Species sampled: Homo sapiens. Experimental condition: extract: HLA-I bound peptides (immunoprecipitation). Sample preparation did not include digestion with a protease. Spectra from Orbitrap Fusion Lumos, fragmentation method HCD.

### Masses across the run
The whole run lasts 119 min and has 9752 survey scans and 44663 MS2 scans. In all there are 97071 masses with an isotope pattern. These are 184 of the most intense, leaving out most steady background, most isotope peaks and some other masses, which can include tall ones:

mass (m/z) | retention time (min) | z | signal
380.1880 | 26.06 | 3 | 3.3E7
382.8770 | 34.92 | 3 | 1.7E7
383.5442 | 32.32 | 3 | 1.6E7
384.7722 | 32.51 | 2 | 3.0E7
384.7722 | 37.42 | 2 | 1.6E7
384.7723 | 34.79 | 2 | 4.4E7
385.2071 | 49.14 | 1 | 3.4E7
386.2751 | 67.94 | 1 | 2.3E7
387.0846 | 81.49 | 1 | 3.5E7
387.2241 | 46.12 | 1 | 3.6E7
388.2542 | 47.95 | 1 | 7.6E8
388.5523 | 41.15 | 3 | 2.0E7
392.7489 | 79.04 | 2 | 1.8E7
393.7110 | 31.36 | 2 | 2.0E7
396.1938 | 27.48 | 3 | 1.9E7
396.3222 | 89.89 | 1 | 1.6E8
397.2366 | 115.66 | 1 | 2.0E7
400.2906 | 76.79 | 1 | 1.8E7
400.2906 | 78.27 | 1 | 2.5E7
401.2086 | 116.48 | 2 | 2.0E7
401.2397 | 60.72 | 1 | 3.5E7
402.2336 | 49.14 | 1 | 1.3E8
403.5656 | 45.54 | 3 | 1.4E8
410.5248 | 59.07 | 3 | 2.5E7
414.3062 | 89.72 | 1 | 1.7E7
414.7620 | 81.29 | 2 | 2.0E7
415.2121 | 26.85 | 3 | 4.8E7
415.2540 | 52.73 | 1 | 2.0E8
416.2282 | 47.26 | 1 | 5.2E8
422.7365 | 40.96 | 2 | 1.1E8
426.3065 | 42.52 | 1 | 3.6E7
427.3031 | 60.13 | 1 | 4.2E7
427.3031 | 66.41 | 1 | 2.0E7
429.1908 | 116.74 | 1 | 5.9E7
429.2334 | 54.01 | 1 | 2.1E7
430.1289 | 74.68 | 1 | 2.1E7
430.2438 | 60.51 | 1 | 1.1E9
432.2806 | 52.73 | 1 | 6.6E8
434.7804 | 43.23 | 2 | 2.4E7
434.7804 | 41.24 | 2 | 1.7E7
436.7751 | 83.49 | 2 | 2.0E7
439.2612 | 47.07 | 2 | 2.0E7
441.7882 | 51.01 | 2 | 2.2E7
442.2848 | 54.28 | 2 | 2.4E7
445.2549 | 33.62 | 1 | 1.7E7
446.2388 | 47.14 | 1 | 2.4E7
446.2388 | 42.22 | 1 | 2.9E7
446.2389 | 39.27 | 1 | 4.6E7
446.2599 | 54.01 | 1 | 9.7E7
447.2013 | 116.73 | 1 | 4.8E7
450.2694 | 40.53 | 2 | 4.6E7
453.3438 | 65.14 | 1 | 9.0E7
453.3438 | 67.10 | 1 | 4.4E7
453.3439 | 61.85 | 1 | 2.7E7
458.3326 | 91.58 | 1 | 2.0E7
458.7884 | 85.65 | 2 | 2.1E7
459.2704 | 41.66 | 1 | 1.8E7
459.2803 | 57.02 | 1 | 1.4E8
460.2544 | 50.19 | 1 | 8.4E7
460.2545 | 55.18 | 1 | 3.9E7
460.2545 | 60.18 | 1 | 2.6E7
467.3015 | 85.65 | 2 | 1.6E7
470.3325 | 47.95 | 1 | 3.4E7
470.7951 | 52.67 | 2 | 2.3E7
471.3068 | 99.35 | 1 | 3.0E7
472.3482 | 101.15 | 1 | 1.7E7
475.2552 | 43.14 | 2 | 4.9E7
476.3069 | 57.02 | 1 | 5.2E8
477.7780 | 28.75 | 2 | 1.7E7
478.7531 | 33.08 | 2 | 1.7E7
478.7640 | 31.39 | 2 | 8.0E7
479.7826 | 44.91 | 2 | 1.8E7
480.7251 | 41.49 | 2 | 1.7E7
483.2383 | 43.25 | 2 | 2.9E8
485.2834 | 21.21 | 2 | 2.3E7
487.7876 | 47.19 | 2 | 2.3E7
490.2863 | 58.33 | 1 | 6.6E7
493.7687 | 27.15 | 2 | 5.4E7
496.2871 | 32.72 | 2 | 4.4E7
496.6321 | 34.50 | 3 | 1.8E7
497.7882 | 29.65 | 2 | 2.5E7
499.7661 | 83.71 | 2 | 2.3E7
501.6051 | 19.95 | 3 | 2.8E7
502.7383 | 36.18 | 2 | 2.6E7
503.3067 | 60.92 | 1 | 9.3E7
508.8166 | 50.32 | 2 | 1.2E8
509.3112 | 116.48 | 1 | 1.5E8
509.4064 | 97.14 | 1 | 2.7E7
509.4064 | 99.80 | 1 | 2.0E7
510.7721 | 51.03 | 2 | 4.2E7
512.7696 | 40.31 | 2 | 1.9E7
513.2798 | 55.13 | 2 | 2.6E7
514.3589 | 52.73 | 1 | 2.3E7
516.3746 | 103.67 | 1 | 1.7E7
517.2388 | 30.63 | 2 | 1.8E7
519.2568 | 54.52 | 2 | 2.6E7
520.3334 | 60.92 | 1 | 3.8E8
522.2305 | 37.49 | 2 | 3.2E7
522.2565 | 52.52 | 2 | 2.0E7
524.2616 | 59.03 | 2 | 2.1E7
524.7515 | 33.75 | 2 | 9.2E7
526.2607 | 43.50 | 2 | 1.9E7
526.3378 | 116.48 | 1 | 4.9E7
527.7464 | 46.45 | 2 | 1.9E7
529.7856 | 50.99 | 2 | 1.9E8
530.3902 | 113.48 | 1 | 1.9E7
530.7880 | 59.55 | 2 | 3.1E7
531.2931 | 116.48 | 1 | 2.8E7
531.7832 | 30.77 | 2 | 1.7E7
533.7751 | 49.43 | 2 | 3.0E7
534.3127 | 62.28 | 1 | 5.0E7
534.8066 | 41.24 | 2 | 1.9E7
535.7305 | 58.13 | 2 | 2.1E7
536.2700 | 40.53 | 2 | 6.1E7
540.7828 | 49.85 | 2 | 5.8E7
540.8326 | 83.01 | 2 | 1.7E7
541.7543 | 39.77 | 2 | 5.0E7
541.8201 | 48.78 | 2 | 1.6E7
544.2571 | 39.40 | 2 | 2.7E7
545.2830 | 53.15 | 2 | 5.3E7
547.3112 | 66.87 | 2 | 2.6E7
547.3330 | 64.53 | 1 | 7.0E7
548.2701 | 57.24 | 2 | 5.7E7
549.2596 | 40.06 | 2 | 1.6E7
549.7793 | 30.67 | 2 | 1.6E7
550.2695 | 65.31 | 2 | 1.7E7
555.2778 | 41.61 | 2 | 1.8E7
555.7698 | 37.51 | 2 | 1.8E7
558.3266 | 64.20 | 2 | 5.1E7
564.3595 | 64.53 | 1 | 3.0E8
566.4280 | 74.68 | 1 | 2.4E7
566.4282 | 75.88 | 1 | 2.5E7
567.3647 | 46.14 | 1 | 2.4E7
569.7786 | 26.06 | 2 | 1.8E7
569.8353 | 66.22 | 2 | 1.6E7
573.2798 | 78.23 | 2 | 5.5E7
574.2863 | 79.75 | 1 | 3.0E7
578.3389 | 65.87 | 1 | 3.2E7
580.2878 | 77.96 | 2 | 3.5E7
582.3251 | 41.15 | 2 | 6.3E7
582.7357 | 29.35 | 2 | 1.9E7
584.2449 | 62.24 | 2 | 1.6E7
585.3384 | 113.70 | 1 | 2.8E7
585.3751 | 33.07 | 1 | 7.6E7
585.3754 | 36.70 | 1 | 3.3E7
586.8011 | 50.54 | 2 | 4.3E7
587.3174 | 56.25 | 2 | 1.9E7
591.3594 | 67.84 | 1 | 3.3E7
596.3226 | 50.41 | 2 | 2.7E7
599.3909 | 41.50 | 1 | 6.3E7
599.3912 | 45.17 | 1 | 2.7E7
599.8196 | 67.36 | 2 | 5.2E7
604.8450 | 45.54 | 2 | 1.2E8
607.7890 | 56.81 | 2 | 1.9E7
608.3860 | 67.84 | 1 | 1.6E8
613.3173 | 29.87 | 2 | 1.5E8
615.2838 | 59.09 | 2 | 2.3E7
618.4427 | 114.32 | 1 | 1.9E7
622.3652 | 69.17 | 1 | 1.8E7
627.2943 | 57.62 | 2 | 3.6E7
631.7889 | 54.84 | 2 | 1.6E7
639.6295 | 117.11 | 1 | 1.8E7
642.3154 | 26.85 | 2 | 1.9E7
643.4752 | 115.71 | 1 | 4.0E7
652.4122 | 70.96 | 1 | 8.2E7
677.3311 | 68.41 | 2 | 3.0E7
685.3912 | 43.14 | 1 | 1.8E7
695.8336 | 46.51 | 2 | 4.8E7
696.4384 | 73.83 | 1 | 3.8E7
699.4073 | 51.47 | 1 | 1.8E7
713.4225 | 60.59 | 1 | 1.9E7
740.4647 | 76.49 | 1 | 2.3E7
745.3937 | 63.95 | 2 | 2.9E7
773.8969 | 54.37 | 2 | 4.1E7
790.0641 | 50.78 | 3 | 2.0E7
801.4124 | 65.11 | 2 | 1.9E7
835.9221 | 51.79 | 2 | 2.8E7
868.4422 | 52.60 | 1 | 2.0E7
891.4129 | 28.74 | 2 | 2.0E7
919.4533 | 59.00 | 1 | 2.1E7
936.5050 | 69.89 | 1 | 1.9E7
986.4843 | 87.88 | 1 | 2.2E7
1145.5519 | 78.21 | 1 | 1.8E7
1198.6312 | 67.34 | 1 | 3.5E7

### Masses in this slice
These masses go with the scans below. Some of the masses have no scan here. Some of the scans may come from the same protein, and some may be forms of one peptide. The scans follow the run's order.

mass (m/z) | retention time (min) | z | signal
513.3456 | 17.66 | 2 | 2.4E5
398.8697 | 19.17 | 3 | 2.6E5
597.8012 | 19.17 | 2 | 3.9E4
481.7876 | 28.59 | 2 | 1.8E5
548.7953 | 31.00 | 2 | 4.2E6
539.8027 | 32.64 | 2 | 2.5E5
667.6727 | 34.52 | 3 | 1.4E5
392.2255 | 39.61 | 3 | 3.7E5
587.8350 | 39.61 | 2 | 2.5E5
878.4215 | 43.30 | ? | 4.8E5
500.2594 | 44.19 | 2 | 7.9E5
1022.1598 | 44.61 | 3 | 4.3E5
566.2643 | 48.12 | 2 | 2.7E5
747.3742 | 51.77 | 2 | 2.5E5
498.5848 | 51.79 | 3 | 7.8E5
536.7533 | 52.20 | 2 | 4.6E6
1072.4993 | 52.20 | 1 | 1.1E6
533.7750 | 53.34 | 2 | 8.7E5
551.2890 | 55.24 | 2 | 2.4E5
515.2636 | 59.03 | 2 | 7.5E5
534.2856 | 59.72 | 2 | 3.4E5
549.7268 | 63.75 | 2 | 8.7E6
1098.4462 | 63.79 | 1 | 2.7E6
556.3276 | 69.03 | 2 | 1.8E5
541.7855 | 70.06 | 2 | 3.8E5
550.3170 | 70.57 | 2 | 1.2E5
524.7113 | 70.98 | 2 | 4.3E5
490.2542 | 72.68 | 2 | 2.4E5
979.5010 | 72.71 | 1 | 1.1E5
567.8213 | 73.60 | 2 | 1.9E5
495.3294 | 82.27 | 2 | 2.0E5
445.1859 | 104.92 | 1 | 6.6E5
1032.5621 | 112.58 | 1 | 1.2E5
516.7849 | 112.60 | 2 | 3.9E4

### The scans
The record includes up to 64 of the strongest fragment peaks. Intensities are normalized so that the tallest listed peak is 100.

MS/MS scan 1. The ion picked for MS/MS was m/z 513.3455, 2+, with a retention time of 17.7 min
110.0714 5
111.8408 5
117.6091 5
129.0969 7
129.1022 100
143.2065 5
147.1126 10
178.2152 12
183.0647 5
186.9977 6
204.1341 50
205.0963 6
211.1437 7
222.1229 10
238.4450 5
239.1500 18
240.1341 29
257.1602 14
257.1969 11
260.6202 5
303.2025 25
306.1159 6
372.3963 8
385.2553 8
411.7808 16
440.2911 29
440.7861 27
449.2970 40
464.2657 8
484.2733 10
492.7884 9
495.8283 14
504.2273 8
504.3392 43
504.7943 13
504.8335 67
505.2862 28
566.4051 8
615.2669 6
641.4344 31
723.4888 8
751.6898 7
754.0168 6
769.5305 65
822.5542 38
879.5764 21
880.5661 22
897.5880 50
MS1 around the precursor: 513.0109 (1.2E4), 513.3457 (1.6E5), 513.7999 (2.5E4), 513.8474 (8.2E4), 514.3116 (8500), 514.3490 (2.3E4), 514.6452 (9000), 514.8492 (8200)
Candidate: KQKKPLVGK
Reliability: 0.99
Alternatives: none found
From: Large ribosomal subunit protein uL4 (RPL4, P36578)
Peak identities:
m/z 129.10: y1-H2O
m/z 147.11: y1
m/z 204.13: y2
m/z 211.14: int. PL
m/z 239.15: b2-H2O
m/z 240.13: b2-NH3
m/z 257.16: b2
m/z 257.20: int. KK
m/z 303.20: y3
m/z 385.26: b3
m/z 411.78: b7^2
m/z 440.29: b8^2
m/z 440.79: y8-NH3^2
m/z 449.30: y8^2
m/z 504.34: precursor-H2O^2
m/z 504.83: precursor-NH3^2
m/z 641.43: y6
m/z 723.49: b6
m/z 769.53: y7
m/z 822.55: b7
m/z 879.58: b8
m/z 880.57: y8-NH3
m/z 897.59: y8

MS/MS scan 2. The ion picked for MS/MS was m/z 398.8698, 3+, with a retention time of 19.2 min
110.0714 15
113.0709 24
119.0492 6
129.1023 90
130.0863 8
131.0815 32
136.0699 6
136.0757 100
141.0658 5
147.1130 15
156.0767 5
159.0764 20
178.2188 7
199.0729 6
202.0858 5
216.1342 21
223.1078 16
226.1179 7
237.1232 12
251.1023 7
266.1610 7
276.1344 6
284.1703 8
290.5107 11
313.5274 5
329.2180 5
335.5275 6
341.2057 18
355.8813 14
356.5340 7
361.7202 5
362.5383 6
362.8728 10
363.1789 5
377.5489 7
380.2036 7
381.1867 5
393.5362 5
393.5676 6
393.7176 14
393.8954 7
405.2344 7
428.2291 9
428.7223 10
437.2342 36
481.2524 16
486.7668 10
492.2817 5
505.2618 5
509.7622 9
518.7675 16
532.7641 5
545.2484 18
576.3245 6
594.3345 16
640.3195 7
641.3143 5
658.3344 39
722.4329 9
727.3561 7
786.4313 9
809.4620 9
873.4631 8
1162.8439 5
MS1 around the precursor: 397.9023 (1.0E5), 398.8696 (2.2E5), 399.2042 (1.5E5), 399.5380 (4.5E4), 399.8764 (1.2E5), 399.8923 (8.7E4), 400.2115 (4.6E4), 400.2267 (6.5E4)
Candidate: GTYSKIM(+15.99)NHK
Reliability: 0.99
Alternatives: none found
From: Rho-associated protein kinase 1 (ROCK1, Q13464)
Peak identities:
m/z 110.07: imm. H
m/z 129.10: y1-H2O
m/z 130.09: y1-NH3
m/z 131.08: a2
m/z 136.08: imm. Y
m/z 141.07: b2-H2O
m/z 147.11: y1
m/z 159.08: b2
m/z 216.13: int. SK
m/z 223.11: int. YS-CO
m/z 251.10: int. YS
m/z 266.16: y2-H2O
m/z 284.17: y2
m/z 329.22: int. SKI
m/z 361.72: y6-CH4SO^2
m/z 380.20: y3-H2O
m/z 381.19: y3-NH3
m/z 393.72: y6^2
m/z 405.23: y7-CH4SO^2
m/z 428.23: y7-H2O^2
m/z 428.72: y7-NH3^2
m/z 437.23: y7^2
m/z 481.25: y4-CH4SO
m/z 486.77: y8-CH4SO^2
m/z 492.28: int. YSKI
m/z 509.76: y8-H2O^2
m/z 518.77: y8^2
m/z 545.25: y4
m/z 594.33: y5-CH4SO
m/z 641.31: y5-NH3
m/z 658.33: y5
m/z 722.43: y6-CH4SO
m/z 786.43: y6
m/z 809.46: y7-CH4SO
m/z 873.46: y7

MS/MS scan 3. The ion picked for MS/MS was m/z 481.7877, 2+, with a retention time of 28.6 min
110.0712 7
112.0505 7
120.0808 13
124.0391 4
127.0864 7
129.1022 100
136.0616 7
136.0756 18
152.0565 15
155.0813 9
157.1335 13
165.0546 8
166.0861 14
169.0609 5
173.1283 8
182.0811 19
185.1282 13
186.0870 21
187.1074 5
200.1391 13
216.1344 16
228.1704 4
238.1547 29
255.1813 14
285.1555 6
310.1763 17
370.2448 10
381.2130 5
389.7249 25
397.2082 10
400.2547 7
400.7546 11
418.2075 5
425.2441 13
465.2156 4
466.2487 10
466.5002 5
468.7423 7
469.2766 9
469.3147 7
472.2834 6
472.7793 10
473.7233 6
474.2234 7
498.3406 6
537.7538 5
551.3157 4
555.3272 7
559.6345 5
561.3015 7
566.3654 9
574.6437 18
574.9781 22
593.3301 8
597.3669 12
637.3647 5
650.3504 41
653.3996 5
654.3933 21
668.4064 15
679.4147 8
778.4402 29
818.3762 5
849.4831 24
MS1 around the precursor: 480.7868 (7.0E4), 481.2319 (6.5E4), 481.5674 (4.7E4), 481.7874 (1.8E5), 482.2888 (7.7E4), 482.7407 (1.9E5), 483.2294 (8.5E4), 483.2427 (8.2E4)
Candidate: IAKGPVSKY
Reliability: 0.99
Alternatives: none found
From: Cathepsin D (CTSD, P07339)
Peak identities:
m/z 136.08: imm. Y
m/z 157.13: a2
m/z 182.08: y1
m/z 185.13: b2
m/z 310.18: y2
m/z 370.24: b4
m/z 381.21: y7-NH3^2
m/z 389.72: y7^2
m/z 397.21: y3
m/z 425.24: y8^2
m/z 472.78: precursor-H2O^2
m/z 566.37: b6
m/z 593.33: y5
m/z 650.35: y6
m/z 653.40: b7
m/z 778.44: y7
m/z 849.48: y8
Probable co-eluting peptide: GQVKAAVKY/2 at m/z 482.28, with b2 186.09, b3 285.16, y5 551.32, b6 555.33, b7 654.39, y6 679.41

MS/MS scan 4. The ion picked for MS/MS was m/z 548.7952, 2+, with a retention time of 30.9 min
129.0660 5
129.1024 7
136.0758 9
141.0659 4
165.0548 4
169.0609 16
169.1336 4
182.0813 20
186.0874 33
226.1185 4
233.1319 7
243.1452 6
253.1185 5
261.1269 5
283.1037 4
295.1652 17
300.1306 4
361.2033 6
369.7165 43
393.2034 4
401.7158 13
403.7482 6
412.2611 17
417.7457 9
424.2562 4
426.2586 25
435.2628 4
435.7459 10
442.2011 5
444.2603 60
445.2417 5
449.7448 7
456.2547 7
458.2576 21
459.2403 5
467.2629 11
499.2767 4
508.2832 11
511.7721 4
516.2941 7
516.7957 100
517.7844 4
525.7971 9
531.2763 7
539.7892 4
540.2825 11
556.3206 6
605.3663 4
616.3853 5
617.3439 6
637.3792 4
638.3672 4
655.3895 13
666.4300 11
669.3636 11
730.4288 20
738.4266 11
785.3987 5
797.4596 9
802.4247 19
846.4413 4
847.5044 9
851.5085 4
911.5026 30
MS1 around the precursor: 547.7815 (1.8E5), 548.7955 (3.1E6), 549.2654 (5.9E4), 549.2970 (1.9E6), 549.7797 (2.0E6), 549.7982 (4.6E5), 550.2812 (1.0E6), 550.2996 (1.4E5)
Candidate: GQNKKVM(+15.99)IY
Reliability: 0.99
Alternatives: none found
From: Chromodomain-helicase-DNA-binding protein 4 (CHD4, Q14839) (or a close relative)
Peak identities:
m/z 136.08: imm. Y
m/z 169.06: b2-NH3
m/z 182.08: y1
m/z 186.09: b2
m/z 283.10: b3-NH3
m/z 295.17: y2
m/z 300.13: b3
m/z 393.20: b7-NH3^2
m/z 401.72: b7^2
m/z 424.26: y7-CH4SO^2
m/z 442.20: y3
m/z 449.74: b8-NH3^2
m/z 456.25: y7^2
m/z 458.26: b8^2
m/z 511.77: y8-NH3^2
m/z 516.80: precursor-CH4SO^2
m/z 539.79: precursor-H2O^2
m/z 540.28: precursor-NH3^2
m/z 556.32: b5
m/z 605.37: y5-CH4SO
m/z 637.38: b6-H2O
m/z 638.37: b6-NH3
m/z 655.39: b6
m/z 669.36: y5
m/z 738.43: b7-CH4SO
m/z 785.40: b7-NH3
m/z 797.46: y6
m/z 802.42: b7
m/z 847.50: y7-CH4SO
m/z 851.51: b8-CH4SO
m/z 911.50: y7

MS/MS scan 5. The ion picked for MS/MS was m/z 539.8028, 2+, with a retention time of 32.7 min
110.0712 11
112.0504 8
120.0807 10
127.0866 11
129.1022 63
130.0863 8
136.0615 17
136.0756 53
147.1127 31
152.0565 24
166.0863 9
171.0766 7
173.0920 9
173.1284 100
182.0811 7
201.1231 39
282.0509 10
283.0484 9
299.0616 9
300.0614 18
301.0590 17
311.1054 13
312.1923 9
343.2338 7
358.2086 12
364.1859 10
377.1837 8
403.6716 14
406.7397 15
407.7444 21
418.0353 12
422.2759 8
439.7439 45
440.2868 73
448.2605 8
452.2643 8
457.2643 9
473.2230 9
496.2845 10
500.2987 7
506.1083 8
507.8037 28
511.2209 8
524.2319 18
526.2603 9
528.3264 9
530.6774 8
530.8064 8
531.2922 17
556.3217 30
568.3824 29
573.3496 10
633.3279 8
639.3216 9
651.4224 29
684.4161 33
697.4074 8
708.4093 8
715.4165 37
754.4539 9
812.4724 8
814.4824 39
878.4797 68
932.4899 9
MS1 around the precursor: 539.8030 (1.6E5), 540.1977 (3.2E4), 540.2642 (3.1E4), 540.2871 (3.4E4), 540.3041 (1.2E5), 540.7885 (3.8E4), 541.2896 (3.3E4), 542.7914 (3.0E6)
Candidate: SLYM(+15.99)KPPVK
Reliability: 0.99
Alternatives: none found
From: Laminin subunit alpha-4 (LAMA4, Q16363)
Peak identities:
m/z 129.10: y1-H2O
m/z 130.09: y1-NH3
m/z 136.08: imm. Y
m/z 147.11: y1
m/z 173.13: a2
m/z 201.12: b2
m/z 311.11: int. YM(+15.99)
m/z 343.23: y3
m/z 358.21: y6^2
m/z 364.19: b3
m/z 407.74: y7-CH4SO^2
m/z 422.28: y4-H2O
m/z 439.74: y7^2
m/z 440.29: y4
m/z 496.28: y8^2
m/z 507.80: precursor-CH4SO^2
m/z 511.22: b4
m/z 531.29: precursor-NH3^2
m/z 568.38: y5
m/z 639.32: b5
m/z 651.42: y6-CH4SO
m/z 715.42: y6
m/z 814.48: y7-CH4SO
m/z 878.48: y7
m/z 932.49: b8

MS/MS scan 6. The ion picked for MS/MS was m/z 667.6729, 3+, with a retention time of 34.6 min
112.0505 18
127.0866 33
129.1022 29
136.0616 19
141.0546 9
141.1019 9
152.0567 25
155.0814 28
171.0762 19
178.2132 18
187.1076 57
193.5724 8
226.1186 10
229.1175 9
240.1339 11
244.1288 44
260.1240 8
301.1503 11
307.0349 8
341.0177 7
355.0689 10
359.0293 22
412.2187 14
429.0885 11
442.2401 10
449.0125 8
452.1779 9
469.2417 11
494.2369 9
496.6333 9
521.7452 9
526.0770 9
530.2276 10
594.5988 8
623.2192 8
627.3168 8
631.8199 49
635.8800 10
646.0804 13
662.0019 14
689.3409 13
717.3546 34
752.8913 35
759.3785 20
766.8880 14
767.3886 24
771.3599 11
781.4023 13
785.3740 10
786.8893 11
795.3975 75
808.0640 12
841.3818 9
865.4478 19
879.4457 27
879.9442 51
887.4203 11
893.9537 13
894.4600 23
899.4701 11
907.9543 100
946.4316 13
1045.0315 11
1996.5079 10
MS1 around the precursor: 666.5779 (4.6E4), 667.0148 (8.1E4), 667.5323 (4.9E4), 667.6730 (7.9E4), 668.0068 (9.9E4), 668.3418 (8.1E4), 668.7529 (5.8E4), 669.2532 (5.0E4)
Candidate: no peptide assigned

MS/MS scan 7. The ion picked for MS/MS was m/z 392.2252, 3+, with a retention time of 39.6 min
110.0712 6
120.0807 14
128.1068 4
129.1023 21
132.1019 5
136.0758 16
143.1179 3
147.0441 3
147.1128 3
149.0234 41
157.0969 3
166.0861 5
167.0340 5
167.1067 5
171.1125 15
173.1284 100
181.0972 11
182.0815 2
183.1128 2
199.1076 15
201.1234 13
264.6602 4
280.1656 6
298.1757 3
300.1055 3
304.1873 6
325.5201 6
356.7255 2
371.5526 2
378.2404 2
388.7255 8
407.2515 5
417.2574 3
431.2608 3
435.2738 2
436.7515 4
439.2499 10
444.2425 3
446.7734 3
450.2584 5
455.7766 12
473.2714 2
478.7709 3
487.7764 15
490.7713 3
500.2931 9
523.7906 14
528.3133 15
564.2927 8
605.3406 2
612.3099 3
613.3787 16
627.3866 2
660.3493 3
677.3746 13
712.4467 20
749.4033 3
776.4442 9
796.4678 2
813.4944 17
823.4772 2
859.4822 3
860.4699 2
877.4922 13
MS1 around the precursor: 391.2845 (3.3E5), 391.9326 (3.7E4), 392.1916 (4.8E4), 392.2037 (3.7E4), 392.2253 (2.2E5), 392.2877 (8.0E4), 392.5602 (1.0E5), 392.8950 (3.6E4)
Candidate: SLPTVIM(+15.99)RNK
Reliability: 0.99
Alternatives: none found
From: A-kinase anchor protein 13 (AKAP13, Q12802)
Peak identities:
m/z 129.10: y1-H2O
m/z 147.11: y1
m/z 173.13: a2
m/z 183.11: b2-H2O
m/z 201.12: b2
m/z 280.17: b3-H2O
m/z 298.18: b3
m/z 325.52: y8^3
m/z 356.73: y6-CH4SO^2
m/z 388.73: y6^2
m/z 407.25: y7-CH4SO^2
m/z 417.26: y3
m/z 439.25: y7^2
m/z 455.78: y8-CH4SO^2
m/z 478.77: y8-H2O^2
m/z 487.78: y8^2
m/z 500.29: y4-CH4SO
m/z 564.29: y4
m/z 613.38: y5-CH4SO
m/z 660.35: y5-NH3
m/z 677.37: y5
m/z 712.45: y6-CH4SO
m/z 776.44: y6
m/z 813.49: y7-CH4SO
m/z 859.48: y7-H2O
m/z 860.47: y7-NH3
m/z 877.49: y7

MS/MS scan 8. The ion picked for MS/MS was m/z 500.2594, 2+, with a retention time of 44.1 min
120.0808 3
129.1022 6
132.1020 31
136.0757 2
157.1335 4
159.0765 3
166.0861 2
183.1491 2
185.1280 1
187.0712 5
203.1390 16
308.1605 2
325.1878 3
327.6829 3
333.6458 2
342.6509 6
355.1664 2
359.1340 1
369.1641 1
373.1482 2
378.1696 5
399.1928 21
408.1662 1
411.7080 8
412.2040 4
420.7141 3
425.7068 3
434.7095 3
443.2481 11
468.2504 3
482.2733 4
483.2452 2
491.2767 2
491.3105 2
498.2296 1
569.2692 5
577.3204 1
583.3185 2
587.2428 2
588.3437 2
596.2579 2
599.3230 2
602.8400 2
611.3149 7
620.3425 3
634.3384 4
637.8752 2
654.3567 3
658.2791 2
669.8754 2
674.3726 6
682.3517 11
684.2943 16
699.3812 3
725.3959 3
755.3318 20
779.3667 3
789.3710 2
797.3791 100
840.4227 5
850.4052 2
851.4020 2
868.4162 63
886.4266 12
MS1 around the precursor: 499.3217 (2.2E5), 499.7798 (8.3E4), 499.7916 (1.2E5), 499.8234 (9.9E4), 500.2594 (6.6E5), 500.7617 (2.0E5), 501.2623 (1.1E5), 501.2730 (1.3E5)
Candidate: LPRDEADAL
Reliability: 0.99
Alternatives: none found
From: Apolipoprotein L3 (APOL3, O95236)
Peak identities:
m/z 132.10: y1
m/z 159.08: int. AD-CO
m/z 183.15: a2
m/z 185.13: y2-H2O
m/z 187.07: int. AD
m/z 203.14: y2
m/z 399.19: b7^2
m/z 425.71: b8-H2O^2
m/z 434.71: b8^2
m/z 482.27: b4
m/z 498.23: int. PRDE
m/z 569.27: int. PRDEA
m/z 583.32: a5
m/z 611.31: b5
m/z 654.36: a6
m/z 682.35: b6
m/z 684.29: int. PRDEAD
m/z 779.37: b7-H2O
m/z 789.37: y7
m/z 797.38: b7
m/z 840.42: a8
m/z 850.41: b8-H2O
m/z 851.40: b8-H2O iso1
m/z 868.42: b8
m/z 886.43: y8

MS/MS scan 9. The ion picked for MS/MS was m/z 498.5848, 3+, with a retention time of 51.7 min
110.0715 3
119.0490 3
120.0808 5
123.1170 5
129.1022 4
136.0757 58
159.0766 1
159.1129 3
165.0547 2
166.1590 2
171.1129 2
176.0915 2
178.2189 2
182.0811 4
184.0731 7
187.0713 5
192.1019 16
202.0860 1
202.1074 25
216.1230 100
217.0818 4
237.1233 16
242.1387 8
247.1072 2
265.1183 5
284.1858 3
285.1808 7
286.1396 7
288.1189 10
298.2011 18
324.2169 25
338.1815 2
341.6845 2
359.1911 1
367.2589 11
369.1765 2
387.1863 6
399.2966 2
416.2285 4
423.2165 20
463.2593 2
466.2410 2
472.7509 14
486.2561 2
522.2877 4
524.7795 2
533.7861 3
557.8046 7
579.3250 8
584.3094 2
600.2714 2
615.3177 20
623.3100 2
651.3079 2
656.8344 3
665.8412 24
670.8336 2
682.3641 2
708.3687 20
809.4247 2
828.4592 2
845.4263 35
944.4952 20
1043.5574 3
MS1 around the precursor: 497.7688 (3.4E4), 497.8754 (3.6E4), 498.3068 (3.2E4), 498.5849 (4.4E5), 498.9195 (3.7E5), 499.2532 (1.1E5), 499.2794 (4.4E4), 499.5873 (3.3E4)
Candidate: YTDAVVHEIQRY
Reliability: 0.99
Alternatives: none found
From: Cytochrome P450 2C8 (CYP2C8, P10632) (or a close relative)
Peak identities:
m/z 110.07: imm. H
m/z 136.08: imm. Y
m/z 159.08: int. DA-CO
m/z 171.11: int. AV
m/z 182.08: y1
m/z 187.07: int. DA
m/z 217.08: int. TD
m/z 237.12: a2
m/z 247.11: b2-H2O
m/z 265.12: b2
m/z 286.14: int. DAV
m/z 288.12: int. TDA
m/z 338.18: y2
m/z 387.19: int. TDAV
m/z 423.22: y6^2
m/z 466.24: y3
m/z 472.75: y7^2
m/z 522.29: y8^2
m/z 557.80: y9^2
m/z 579.33: y4
m/z 615.32: y10^2
m/z 656.83: b11^2
m/z 665.84: y11^2
m/z 708.37: y5
m/z 845.43: y6
m/z 944.50: y7
m/z 1043.56: y8

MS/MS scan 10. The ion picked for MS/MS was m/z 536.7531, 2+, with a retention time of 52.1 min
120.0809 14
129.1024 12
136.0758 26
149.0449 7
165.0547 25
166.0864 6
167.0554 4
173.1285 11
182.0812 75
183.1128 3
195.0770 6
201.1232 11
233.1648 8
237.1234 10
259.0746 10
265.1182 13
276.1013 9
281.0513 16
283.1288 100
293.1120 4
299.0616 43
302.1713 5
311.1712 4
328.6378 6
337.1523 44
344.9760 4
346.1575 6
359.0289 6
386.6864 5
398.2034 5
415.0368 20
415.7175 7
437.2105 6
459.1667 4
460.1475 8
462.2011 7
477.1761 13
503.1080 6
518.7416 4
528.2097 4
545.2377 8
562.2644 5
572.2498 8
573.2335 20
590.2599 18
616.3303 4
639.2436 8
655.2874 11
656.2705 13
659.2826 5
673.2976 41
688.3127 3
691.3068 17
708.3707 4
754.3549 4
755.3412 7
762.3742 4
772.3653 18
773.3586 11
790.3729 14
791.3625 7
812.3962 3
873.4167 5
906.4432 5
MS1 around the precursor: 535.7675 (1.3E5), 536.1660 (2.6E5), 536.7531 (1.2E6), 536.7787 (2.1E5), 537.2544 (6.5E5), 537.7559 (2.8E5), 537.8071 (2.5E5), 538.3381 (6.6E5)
Candidate: QM(+15.99)SNITVTY
Reliability: 0.99
Alternatives: none found
From: Small nuclear ribonucleoprotein Sm D3 (SNRPD3, P62318)
Peak identities:
m/z 136.08: imm. Y
m/z 173.13: int. TV-CO
m/z 182.08: y1
m/z 183.11: int. TV-H2O
m/z 201.12: int. TV
m/z 259.07: b2-NH3
m/z 265.12: y2-H2O
m/z 276.10: b2
m/z 283.13: y2
m/z 302.17: int. TVT
m/z 459.17: b4-H2O
m/z 460.15: b4-NH3
m/z 462.20: int. M(+15.99)SNI
m/z 477.18: b4
m/z 562.26: a5
m/z 572.25: b5-H2O
m/z 573.23: b5-NH3
m/z 590.26: b5
m/z 673.30: b6-H2O
m/z 691.31: b6
m/z 772.37: b7-H2O
m/z 790.37: b7
m/z 873.42: b8-H2O

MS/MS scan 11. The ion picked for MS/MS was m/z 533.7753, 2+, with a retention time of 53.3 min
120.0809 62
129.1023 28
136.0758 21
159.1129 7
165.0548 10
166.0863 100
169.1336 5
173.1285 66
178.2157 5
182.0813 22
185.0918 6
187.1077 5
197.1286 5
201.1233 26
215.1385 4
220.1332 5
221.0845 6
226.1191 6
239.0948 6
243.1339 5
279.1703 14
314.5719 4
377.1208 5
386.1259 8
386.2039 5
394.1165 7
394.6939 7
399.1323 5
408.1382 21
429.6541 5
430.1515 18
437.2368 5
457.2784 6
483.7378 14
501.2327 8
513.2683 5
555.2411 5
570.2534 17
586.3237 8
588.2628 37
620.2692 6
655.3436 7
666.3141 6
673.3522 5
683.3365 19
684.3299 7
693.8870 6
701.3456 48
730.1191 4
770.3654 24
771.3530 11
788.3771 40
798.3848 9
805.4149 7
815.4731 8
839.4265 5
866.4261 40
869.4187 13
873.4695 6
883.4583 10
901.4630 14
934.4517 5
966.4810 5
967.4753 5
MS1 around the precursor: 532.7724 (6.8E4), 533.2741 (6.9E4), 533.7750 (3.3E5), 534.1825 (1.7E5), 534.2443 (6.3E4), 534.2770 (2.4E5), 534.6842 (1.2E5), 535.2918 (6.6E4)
Candidate: TVKQEDSLF
Reliability: 0.99
Alternatives: none found
From: YEATS domain-containing protein 2 (YEATS2, Q9ULM3)
Peak identities:
m/z 120.08: imm. F
m/z 166.09: y1
m/z 173.13: a2
m/z 201.12: b2
m/z 279.17: y2
m/z 386.20: int. KQE
m/z 394.69: b7^2
m/z 457.28: b4
m/z 501.23: int. KQED
m/z 586.32: b5
m/z 673.35: a6
m/z 683.34: b6-H2O
m/z 701.35: b6
m/z 770.37: b7-H2O
m/z 771.35: b7-NH3
m/z 788.38: b7
m/z 866.43: y7
m/z 873.47: a8
m/z 883.46: b8-H2O
m/z 901.46: b8

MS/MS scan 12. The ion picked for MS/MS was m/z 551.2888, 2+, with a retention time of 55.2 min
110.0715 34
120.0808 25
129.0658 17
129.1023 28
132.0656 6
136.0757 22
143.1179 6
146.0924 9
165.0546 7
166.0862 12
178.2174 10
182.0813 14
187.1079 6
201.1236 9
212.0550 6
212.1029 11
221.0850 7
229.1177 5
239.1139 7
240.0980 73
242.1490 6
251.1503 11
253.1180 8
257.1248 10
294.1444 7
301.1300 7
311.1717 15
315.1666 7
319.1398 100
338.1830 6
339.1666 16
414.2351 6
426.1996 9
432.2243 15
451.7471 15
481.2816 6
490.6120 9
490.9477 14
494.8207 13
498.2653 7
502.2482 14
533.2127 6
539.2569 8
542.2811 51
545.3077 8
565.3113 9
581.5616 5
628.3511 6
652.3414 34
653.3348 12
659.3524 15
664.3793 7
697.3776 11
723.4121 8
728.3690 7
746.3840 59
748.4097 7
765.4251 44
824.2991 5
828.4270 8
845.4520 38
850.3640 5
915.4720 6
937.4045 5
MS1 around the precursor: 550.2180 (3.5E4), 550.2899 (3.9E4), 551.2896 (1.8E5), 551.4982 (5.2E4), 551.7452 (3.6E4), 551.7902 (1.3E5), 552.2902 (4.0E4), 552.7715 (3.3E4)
Candidate: QQVSNLIHY
Reliability: 0.99
Alternatives: none found
From: Neutral cholesterol ester hydrolase 1 (NCEH1, Q6PIU2)
Peak identities:
m/z 110.07: imm. H
m/z 136.08: imm. Y
m/z 182.08: y1
m/z 187.11: int. VS
m/z 239.11: b2-H2O
m/z 240.10: b2-NH3
m/z 251.15: int. IH
m/z 257.12: b2
m/z 301.13: y2-H2O
m/z 315.17: int. QVS
m/z 319.14: y2
m/z 338.18: b3-H2O
m/z 339.17: b3-NH3
m/z 414.24: int. VSNL
m/z 426.20: b4-NH3
m/z 432.22: y3
m/z 451.75: b8-H2O^2
m/z 539.26: b5-H2O
m/z 542.28: precursor-H2O^2
m/z 545.31: y4
m/z 652.34: b6-H2O
m/z 659.35: y5
m/z 728.37: y6-H2O
m/z 746.38: y6
m/z 765.43: b7-H2O
m/z 828.43: y7-NH3
m/z 845.45: y7

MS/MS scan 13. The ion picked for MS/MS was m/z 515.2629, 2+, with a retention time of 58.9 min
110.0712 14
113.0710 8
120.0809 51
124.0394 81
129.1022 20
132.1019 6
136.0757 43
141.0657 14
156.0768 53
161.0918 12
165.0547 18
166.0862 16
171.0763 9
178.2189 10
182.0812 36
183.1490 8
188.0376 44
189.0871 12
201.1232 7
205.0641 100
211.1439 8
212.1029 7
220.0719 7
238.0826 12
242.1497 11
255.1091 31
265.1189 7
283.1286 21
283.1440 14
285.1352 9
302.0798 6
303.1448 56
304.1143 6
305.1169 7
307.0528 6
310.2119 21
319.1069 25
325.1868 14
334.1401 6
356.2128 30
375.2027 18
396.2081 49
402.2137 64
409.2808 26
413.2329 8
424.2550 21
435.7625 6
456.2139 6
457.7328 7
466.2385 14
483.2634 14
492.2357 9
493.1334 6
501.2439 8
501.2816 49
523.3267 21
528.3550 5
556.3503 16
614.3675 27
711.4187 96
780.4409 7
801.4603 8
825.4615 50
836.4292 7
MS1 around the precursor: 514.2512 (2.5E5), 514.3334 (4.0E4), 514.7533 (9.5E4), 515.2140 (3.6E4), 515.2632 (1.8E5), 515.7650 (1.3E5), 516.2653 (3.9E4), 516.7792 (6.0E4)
Candidate: GM(+15.99)NPIVVFH
Reliability: 0.99
Alternatives: none found
From: Cytochrome P450 2C8 (CYP2C8, P10632)
Peak identities:
m/z 110.07: imm. H
m/z 120.08: imm. F
m/z 141.07: b2-CH4SO
m/z 156.08: y1
m/z 183.15: int. PI-CO
m/z 205.06: b2
m/z 211.14: int. PI
m/z 212.10: int. NP
m/z 255.11: b3-CH4SO
m/z 285.14: y2-H2O
m/z 302.08: b3-NH3
m/z 303.14: y2
m/z 310.21: int. PIV
m/z 319.11: b3
m/z 325.19: int. NPI
m/z 356.21: y6^2
m/z 402.21: y3
m/z 409.28: int. PIVV
m/z 413.23: y7^2
m/z 424.26: int. NPIV
m/z 483.26: precursor-CH4SO^2
m/z 501.28: y4
m/z 556.35: int. PIVVF
m/z 614.37: y5
m/z 711.42: y6
m/z 825.46: y7

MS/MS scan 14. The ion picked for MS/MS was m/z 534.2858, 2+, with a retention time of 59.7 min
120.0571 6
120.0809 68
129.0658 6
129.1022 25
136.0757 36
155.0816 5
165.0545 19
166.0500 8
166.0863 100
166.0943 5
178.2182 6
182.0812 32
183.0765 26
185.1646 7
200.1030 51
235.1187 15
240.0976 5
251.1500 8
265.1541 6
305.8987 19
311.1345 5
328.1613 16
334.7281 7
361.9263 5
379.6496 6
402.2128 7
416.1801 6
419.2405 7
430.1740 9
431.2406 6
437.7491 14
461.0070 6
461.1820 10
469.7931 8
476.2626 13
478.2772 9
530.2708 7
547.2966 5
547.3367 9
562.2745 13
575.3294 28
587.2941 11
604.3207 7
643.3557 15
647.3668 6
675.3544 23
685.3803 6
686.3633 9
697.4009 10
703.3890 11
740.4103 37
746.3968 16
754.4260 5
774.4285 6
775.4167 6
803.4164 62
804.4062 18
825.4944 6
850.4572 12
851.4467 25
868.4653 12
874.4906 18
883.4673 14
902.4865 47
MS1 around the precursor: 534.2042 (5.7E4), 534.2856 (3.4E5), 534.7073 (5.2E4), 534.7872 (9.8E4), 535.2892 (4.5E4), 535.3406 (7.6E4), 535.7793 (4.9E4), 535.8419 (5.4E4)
Candidate: AQQPHIAGVF
Reliability: 0.99
Alternatives: none found
From: Pumilio homolog 2 (PUM2, Q8TB72)
Peak identities:
m/z 120.08: imm. F
m/z 129.07: int. AG
m/z 166.09: y1
m/z 183.08: b2-NH3
m/z 200.10: b2
m/z 235.12: int. PH
m/z 251.15: int. HI
m/z 265.15: y2
m/z 311.13: b3-NH3
m/z 328.16: b3
m/z 402.21: b8^2
m/z 419.24: int. PHIA
m/z 476.26: int. QPHI
m/z 562.27: b5
m/z 575.33: int. PHIAGV
m/z 643.36: y6
m/z 647.37: a6
m/z 675.35: b6
m/z 740.41: y7
m/z 746.40: b7
m/z 775.42: a8
m/z 803.42: b8
m/z 851.45: y8-NH3
m/z 868.47: y8
m/z 874.49: a9
m/z 902.49: b9

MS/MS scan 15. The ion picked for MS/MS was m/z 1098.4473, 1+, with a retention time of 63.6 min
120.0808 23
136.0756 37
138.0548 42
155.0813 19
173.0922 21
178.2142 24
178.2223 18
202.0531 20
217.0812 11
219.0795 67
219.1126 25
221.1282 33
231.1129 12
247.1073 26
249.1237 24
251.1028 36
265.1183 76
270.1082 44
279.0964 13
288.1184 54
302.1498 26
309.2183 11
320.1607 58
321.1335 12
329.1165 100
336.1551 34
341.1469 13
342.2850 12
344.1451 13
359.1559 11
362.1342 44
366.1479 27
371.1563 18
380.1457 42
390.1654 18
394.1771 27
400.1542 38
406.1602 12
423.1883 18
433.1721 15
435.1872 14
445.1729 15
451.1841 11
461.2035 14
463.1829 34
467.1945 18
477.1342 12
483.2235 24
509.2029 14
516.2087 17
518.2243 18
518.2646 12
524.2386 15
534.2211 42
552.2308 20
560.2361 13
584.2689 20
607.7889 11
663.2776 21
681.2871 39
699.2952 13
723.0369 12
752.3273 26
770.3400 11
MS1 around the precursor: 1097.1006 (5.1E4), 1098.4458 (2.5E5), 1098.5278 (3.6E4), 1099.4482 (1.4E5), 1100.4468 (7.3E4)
Candidate: ATDYTFAM(+15.99)Y
Reliability: 0.99
Alternatives: none found
From: G1/S-specific cyclin-D3 (CCND3, P30281)
Peak identities:
m/z 120.08: imm. F
m/z 136.08: imm. Y
m/z 173.09: b2
m/z 265.12: y2-CH4SO
m/z 288.12: b3
m/z 302.15: int. TFA-H2O
m/z 320.16: int. TFA
m/z 329.12: y2
m/z 336.16: y3-CH4SO
m/z 362.13: int. TDY-H2O
m/z 366.15: int. FAM(+15.99)
m/z 380.15: int. TDY
m/z 400.15: y3
m/z 423.19: a4
m/z 433.17: b4-H2O
m/z 451.18: b4
m/z 467.19: int. TFAM(+15.99)
m/z 483.22: y4-CH4SO
m/z 524.24: a5
m/z 534.22: b5-H2O
m/z 552.23: b5
m/z 584.27: y5-CH4SO
m/z 681.29: b6-H2O
m/z 699.30: b6
m/z 752.33: b7-H2O
m/z 770.34: b7

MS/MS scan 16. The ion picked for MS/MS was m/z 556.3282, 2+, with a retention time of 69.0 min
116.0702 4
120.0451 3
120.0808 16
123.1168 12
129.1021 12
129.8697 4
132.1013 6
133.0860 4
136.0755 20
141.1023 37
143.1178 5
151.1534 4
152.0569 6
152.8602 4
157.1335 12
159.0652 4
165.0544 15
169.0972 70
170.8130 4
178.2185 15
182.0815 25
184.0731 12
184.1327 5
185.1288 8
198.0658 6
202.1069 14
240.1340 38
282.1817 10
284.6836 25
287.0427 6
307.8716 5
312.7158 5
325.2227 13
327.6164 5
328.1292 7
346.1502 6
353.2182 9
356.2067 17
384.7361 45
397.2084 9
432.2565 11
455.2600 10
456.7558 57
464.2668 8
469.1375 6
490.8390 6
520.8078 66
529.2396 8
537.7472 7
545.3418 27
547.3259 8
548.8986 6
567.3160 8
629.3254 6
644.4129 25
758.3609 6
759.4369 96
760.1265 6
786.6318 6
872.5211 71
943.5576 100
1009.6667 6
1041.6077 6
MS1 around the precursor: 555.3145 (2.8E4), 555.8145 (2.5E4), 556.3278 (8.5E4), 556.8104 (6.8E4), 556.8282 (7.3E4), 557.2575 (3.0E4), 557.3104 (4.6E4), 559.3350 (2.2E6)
Candidate: APALDVIRGSL
Reliability: 0.99
Alternatives: none found
From: Endothelial cell-selective adhesion molecule (ESAM, Q96AP7)
Peak identities:
m/z 132.10: y1
m/z 141.10: a2
m/z 157.13: int. AL-CO
m/z 169.10: b2
m/z 185.13: int. AL
m/z 240.13: b3
m/z 282.18: int. PAL
m/z 325.22: a4
m/z 353.22: b4
m/z 397.21: int. PALD
m/z 432.26: y4
m/z 520.81: y10^2
m/z 545.34: y5
m/z 547.33: precursor-H2O^2
m/z 567.32: b6
m/z 644.41: y6
m/z 759.44: y7
m/z 872.52: y8
m/z 943.56: y9

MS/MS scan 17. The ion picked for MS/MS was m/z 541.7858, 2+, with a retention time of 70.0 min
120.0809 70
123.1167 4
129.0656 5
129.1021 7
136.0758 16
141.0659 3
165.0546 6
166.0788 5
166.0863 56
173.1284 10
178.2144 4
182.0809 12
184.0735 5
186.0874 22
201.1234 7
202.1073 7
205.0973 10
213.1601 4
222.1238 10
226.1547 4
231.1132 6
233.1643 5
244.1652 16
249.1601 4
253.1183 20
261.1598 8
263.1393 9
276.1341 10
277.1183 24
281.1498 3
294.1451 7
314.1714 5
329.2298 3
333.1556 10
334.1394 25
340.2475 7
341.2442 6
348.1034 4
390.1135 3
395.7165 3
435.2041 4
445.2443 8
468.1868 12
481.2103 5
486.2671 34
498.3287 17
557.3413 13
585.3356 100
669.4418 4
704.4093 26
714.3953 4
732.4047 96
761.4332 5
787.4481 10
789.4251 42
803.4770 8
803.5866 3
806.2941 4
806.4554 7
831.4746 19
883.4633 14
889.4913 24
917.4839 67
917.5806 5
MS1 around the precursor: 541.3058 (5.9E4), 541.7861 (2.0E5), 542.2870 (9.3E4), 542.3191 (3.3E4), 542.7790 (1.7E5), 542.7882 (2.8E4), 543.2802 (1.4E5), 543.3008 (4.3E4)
Candidate: RSIEVFGQF
Reliability: 0.99
Alternatives: none found
From: Complement component C9 (C9, P02748)
Peak identities:
m/z 120.08: imm. F
m/z 166.09: y1
m/z 173.13: int. SI-CO
m/z 186.09: int. GQ
m/z 201.12: int. SI
m/z 205.10: int. FG
m/z 276.13: y2-H2O
m/z 277.12: y2-NH3
m/z 294.15: y2
m/z 329.23: a3
m/z 333.16: y3-H2O
m/z 334.14: y3-NH3
m/z 481.21: y4-NH3
m/z 486.27: b4
m/z 557.34: a5
m/z 585.34: b5
m/z 704.41: a6
m/z 714.40: b6-H2O
m/z 732.40: b6
m/z 761.43: a7
m/z 789.43: b7
m/z 889.49: a8
m/z 917.48: b8

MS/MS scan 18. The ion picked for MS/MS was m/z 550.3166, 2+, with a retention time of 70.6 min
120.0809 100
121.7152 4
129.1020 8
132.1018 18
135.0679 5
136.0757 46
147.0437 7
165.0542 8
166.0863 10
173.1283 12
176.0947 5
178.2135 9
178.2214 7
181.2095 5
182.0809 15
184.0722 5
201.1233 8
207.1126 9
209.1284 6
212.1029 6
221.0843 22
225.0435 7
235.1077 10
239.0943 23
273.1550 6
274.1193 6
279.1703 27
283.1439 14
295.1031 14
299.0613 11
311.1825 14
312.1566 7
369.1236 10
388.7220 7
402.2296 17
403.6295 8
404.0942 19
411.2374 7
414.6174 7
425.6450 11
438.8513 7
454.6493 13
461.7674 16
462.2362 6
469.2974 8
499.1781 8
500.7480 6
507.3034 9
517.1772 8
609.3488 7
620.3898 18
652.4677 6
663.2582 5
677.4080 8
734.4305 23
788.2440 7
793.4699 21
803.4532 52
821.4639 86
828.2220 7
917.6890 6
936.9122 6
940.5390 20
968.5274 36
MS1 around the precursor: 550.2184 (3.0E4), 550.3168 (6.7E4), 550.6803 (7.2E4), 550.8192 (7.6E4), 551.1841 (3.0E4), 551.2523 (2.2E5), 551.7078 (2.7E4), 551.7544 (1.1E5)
Candidate: GPRPVLGGSFL
Reliability: 0.99
Alternatives: none found
From: F-box only protein 10 (FBXO10, Q9UK96)
Peak identities:
m/z 120.08: imm. F
m/z 132.10: y1
m/z 207.11: int. SF-CO
m/z 235.11: int. SF
m/z 279.17: y2
m/z 311.18: b3
m/z 402.23: b9-H2O^2
m/z 411.24: b9^2
m/z 462.24: y5-H2O
m/z 507.30: b5
m/z 620.39: b6
m/z 677.41: b7
m/z 734.43: b8
m/z 793.47: a9
m/z 803.45: b9-H2O
m/z 821.46: b9
m/z 940.54: a10
m/z 968.53: b10

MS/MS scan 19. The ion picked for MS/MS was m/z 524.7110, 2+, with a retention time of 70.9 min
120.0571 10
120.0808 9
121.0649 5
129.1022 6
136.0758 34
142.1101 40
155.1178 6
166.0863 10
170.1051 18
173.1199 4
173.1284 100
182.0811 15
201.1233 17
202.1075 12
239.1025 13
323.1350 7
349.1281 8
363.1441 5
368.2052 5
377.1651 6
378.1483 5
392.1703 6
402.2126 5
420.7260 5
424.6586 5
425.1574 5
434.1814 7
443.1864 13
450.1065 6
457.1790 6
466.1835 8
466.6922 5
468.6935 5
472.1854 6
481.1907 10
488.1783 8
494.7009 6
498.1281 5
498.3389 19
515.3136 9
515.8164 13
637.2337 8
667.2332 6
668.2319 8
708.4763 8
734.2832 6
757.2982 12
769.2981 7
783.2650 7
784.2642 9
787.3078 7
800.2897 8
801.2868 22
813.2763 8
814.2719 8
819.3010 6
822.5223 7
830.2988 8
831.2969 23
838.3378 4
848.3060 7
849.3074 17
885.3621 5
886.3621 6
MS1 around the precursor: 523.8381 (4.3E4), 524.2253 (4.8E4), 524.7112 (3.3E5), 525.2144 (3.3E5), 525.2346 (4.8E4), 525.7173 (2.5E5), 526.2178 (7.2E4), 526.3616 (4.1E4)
Candidate: VTDTSM(+15.99)DTY
Reliability: 0.80
Alternatives: another sequence or form - 0.20
From: ORC ubiquitin ligase 1 (OBI1, Q5W0B1), if the peptide is right
Peak identities:
m/z 136.08: imm. Y
m/z 173.13: a2
m/z 182.08: y1
m/z 201.12: b2
m/z 481.19: y4-CH4SO
m/z 830.30: y7-H2O
m/z 848.31: y7

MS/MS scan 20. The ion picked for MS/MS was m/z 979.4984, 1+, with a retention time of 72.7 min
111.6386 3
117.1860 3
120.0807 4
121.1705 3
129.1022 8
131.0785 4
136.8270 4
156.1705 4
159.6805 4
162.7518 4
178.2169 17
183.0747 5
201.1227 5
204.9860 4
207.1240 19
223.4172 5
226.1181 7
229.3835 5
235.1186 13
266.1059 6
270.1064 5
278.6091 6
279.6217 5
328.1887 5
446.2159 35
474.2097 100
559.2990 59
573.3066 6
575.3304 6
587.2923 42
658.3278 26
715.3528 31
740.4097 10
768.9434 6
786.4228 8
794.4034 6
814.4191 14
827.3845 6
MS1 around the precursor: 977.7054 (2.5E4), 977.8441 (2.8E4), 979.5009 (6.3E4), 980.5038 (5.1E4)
Relative to scan 14, this peptide measures about 88.07 Da lighter. Recurring here: that scan's y7. Moved by the same mass: that scan's b5 to 474.21 (b4 here), b6 to 587.29 (b5 here), b7 to 658.33 (b6 here), b8 to 715.35 (b7 here), b9 to 814.42 (b8 here).
Candidate: (-17.03)-QQPHIAGVF
Reliability: 0.99
Alternatives: none found
From: Pumilio homolog 2 (PUM2, Q8TB72)
Peak identities:
m/z 120.08: imm. F
m/z 207.12: int. PH-CO
m/z 226.12: int. QP
m/z 235.12: int. PH
m/z 446.22: a4
m/z 474.21: b4
m/z 559.30: a5
m/z 575.33: int. PHIAGV
m/z 587.29: b5
m/z 658.33: b6
m/z 715.35: b7
m/z 740.41: y7
m/z 786.42: a8
m/z 814.42: b8

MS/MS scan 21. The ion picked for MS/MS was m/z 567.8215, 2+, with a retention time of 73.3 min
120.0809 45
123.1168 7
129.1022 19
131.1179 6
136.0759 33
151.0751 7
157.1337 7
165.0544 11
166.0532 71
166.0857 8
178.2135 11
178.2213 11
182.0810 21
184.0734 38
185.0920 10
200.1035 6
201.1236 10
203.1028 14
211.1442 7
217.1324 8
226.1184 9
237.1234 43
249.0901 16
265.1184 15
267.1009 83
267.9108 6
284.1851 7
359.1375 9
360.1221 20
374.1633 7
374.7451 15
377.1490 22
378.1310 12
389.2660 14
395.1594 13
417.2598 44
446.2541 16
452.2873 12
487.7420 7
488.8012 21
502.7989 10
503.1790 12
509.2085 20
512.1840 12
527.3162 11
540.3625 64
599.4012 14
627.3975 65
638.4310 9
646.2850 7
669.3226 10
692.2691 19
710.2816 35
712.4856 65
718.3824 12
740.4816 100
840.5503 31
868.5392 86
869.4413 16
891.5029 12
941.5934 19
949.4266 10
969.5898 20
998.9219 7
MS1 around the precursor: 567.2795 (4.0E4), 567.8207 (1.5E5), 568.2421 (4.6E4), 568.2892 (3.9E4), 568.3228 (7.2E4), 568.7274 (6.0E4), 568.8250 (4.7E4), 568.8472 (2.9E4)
Candidate: RLFPLIQTM(+15.99)
Reliability: 0.99
Alternatives: none found
From: Polyadenylate-binding protein 4 (PABPC4, Q13310)
Peak identities:
m/z 120.08: imm. F
m/z 166.05: y1
m/z 203.10: y2-CH4SO
m/z 211.14: int. PL
m/z 249.09: y2-H2O
m/z 267.10: y2
m/z 377.15: y3-H2O
m/z 378.13: y3-NH3
m/z 389.27: a3
m/z 395.16: y3
m/z 417.26: b3
m/z 452.29: int. PLIQ
m/z 599.40: a5
m/z 627.40: b5
m/z 712.49: a6
m/z 718.38: y6
m/z 740.48: b6
m/z 840.55: a7
m/z 868.54: b7
m/z 941.59: a8
m/z 969.59: b8

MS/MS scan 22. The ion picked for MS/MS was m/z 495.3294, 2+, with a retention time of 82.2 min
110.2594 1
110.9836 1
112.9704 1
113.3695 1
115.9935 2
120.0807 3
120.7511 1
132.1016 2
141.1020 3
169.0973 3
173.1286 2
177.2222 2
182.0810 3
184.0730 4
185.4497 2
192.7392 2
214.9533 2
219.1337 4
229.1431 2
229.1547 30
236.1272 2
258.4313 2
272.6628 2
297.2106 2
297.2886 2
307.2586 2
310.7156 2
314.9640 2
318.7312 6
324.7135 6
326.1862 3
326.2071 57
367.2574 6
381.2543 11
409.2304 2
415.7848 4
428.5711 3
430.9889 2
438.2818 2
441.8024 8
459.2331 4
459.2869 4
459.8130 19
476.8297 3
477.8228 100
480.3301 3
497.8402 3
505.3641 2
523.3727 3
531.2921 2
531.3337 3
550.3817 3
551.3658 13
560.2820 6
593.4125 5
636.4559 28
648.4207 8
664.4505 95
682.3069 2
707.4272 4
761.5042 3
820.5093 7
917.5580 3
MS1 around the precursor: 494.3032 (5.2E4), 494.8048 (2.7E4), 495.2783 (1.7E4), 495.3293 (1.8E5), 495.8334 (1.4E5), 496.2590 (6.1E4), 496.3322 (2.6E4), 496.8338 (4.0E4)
Candidate: APRLLLPPL
Reliability: 0.99
Alternatives: none found
From: Properdin (CFP, P27918)
Peak identities:
m/z 132.10: y1
m/z 141.10: a2
m/z 169.10: b2
m/z 229.15: y2
m/z 326.21: y3
m/z 381.25: b7^2
m/z 438.28: b4
m/z 459.81: y8^2
m/z 480.33: int. PRLL
m/z 523.37: a5
m/z 551.37: b5
m/z 593.41: int. PRLLL
m/z 636.46: a6
m/z 664.45: b6
m/z 761.50: b7

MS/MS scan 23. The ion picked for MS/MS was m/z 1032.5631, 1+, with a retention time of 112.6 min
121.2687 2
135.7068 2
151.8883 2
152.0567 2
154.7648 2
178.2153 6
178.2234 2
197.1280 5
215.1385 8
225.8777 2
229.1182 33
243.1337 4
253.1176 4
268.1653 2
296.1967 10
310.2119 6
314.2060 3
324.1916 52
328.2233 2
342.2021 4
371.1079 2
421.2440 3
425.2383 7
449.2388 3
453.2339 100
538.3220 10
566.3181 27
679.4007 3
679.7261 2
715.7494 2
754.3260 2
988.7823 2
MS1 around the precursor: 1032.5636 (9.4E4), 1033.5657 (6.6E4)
Candidate: (-17.03)-QIVEILTAY
Reliability: 0.99
Alternatives: none found
From: MICOS complex subunit MIC60 (IMMT, Q16891)
Peak identities:
m/z 197.13: a2
m/z 215.14: int. LT
m/z 229.12: int. VE
m/z 243.13: int. EI
m/z 253.12: y2
m/z 296.20: a3
m/z 310.21: int. ILT-H2O
m/z 324.19: b3
m/z 328.22: int. ILT
m/z 342.20: int. IVE
m/z 425.24: a4
m/z 449.24: y4-H2O
m/z 453.23: b4
m/z 538.32: a5
m/z 566.32: b5
m/z 679.40: b6

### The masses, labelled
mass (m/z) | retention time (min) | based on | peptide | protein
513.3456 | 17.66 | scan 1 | KQKKPLVGK | RPL4
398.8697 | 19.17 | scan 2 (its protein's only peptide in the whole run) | GTYSKIM(+15.99)NHK | ROCK1 (rests on one peptide)
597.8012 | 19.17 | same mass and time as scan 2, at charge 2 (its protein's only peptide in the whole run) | GTYSKIM(+15.99)NHK | ROCK1 (rests on one peptide)
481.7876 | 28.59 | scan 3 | IAKGPVSKY | CTSD
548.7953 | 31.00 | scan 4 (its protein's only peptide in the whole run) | GQNKKVM(+15.99)IY | CHD4 (or a close relative) (rests on one peptide)
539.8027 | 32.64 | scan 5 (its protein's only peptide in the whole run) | SLYM(+15.99)KPPVK | LAMA4 (rests on one peptide)
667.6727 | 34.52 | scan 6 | not assigned | -
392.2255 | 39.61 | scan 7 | SLPTVIM(+15.99)RNK | AKAP13
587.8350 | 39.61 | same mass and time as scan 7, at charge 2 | SLPTVIM(+15.99)RNK | AKAP13
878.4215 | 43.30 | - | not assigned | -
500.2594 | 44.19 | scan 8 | LPRDEADAL | APOL3
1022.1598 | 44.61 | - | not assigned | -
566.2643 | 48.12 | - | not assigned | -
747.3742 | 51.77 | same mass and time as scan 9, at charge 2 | YTDAVVHEIQRY | CYP2C8 (or a close relative)
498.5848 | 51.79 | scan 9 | YTDAVVHEIQRY | CYP2C8 (or a close relative)
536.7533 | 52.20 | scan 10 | QM(+15.99)SNITVTY | SNRPD3
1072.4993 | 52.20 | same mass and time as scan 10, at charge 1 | QM(+15.99)SNITVTY | SNRPD3
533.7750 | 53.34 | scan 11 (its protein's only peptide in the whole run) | TVKQEDSLF | YEATS2 (rests on one peptide)
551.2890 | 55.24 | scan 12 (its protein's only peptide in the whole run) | QQVSNLIHY | NCEH1 (rests on one peptide)
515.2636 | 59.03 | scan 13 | GM(+15.99)NPIVVFH | CYP2C8
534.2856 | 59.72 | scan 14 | AQQPHIAGVF | PUM2
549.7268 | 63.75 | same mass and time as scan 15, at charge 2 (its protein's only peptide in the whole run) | ATDYTFAM(+15.99)Y | CCND3 (rests on one peptide)
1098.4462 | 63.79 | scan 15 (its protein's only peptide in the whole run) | ATDYTFAM(+15.99)Y | CCND3 (rests on one peptide)
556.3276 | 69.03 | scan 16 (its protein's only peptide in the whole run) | APALDVIRGSL | ESAM (rests on one peptide)
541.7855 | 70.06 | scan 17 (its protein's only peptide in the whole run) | RSIEVFGQF | C9 (rests on one peptide)
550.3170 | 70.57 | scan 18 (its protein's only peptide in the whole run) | GPRPVLGGSFL | FBXO10 (rests on one peptide)
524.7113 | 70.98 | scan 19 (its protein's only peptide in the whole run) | VTDTSM(+15.99)DTY (uncertain) | OBI1, if the peptide is right (rests on one peptide)
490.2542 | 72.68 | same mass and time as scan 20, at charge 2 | (-17.03)-QQPHIAGVF | PUM2
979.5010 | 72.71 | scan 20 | (-17.03)-QQPHIAGVF | PUM2
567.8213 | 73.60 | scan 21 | RLFPLIQTM(+15.99) | PABPC4
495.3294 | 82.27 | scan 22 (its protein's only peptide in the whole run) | APRLLLPPL | CFP (rests on one peptide)
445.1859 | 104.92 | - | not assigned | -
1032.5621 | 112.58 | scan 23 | (-17.03)-QIVEILTAY | IMMT
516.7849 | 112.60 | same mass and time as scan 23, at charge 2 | (-17.03)-QIVEILTAY | IMMT

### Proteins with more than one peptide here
- Scans 9 and 13: 2 peptides of Cytochrome P450 2C8 (CYP2C8, P10632). These scans cover residues 70-78 and 347-358 of its 490 residues. 1 of the peptides could also come from a close relative.
- Scans 14 and 20: 2 peptides of Pumilio homolog 2 (PUM2, Q8TB72). These scans cover residues 289-298 of its 1066 residues.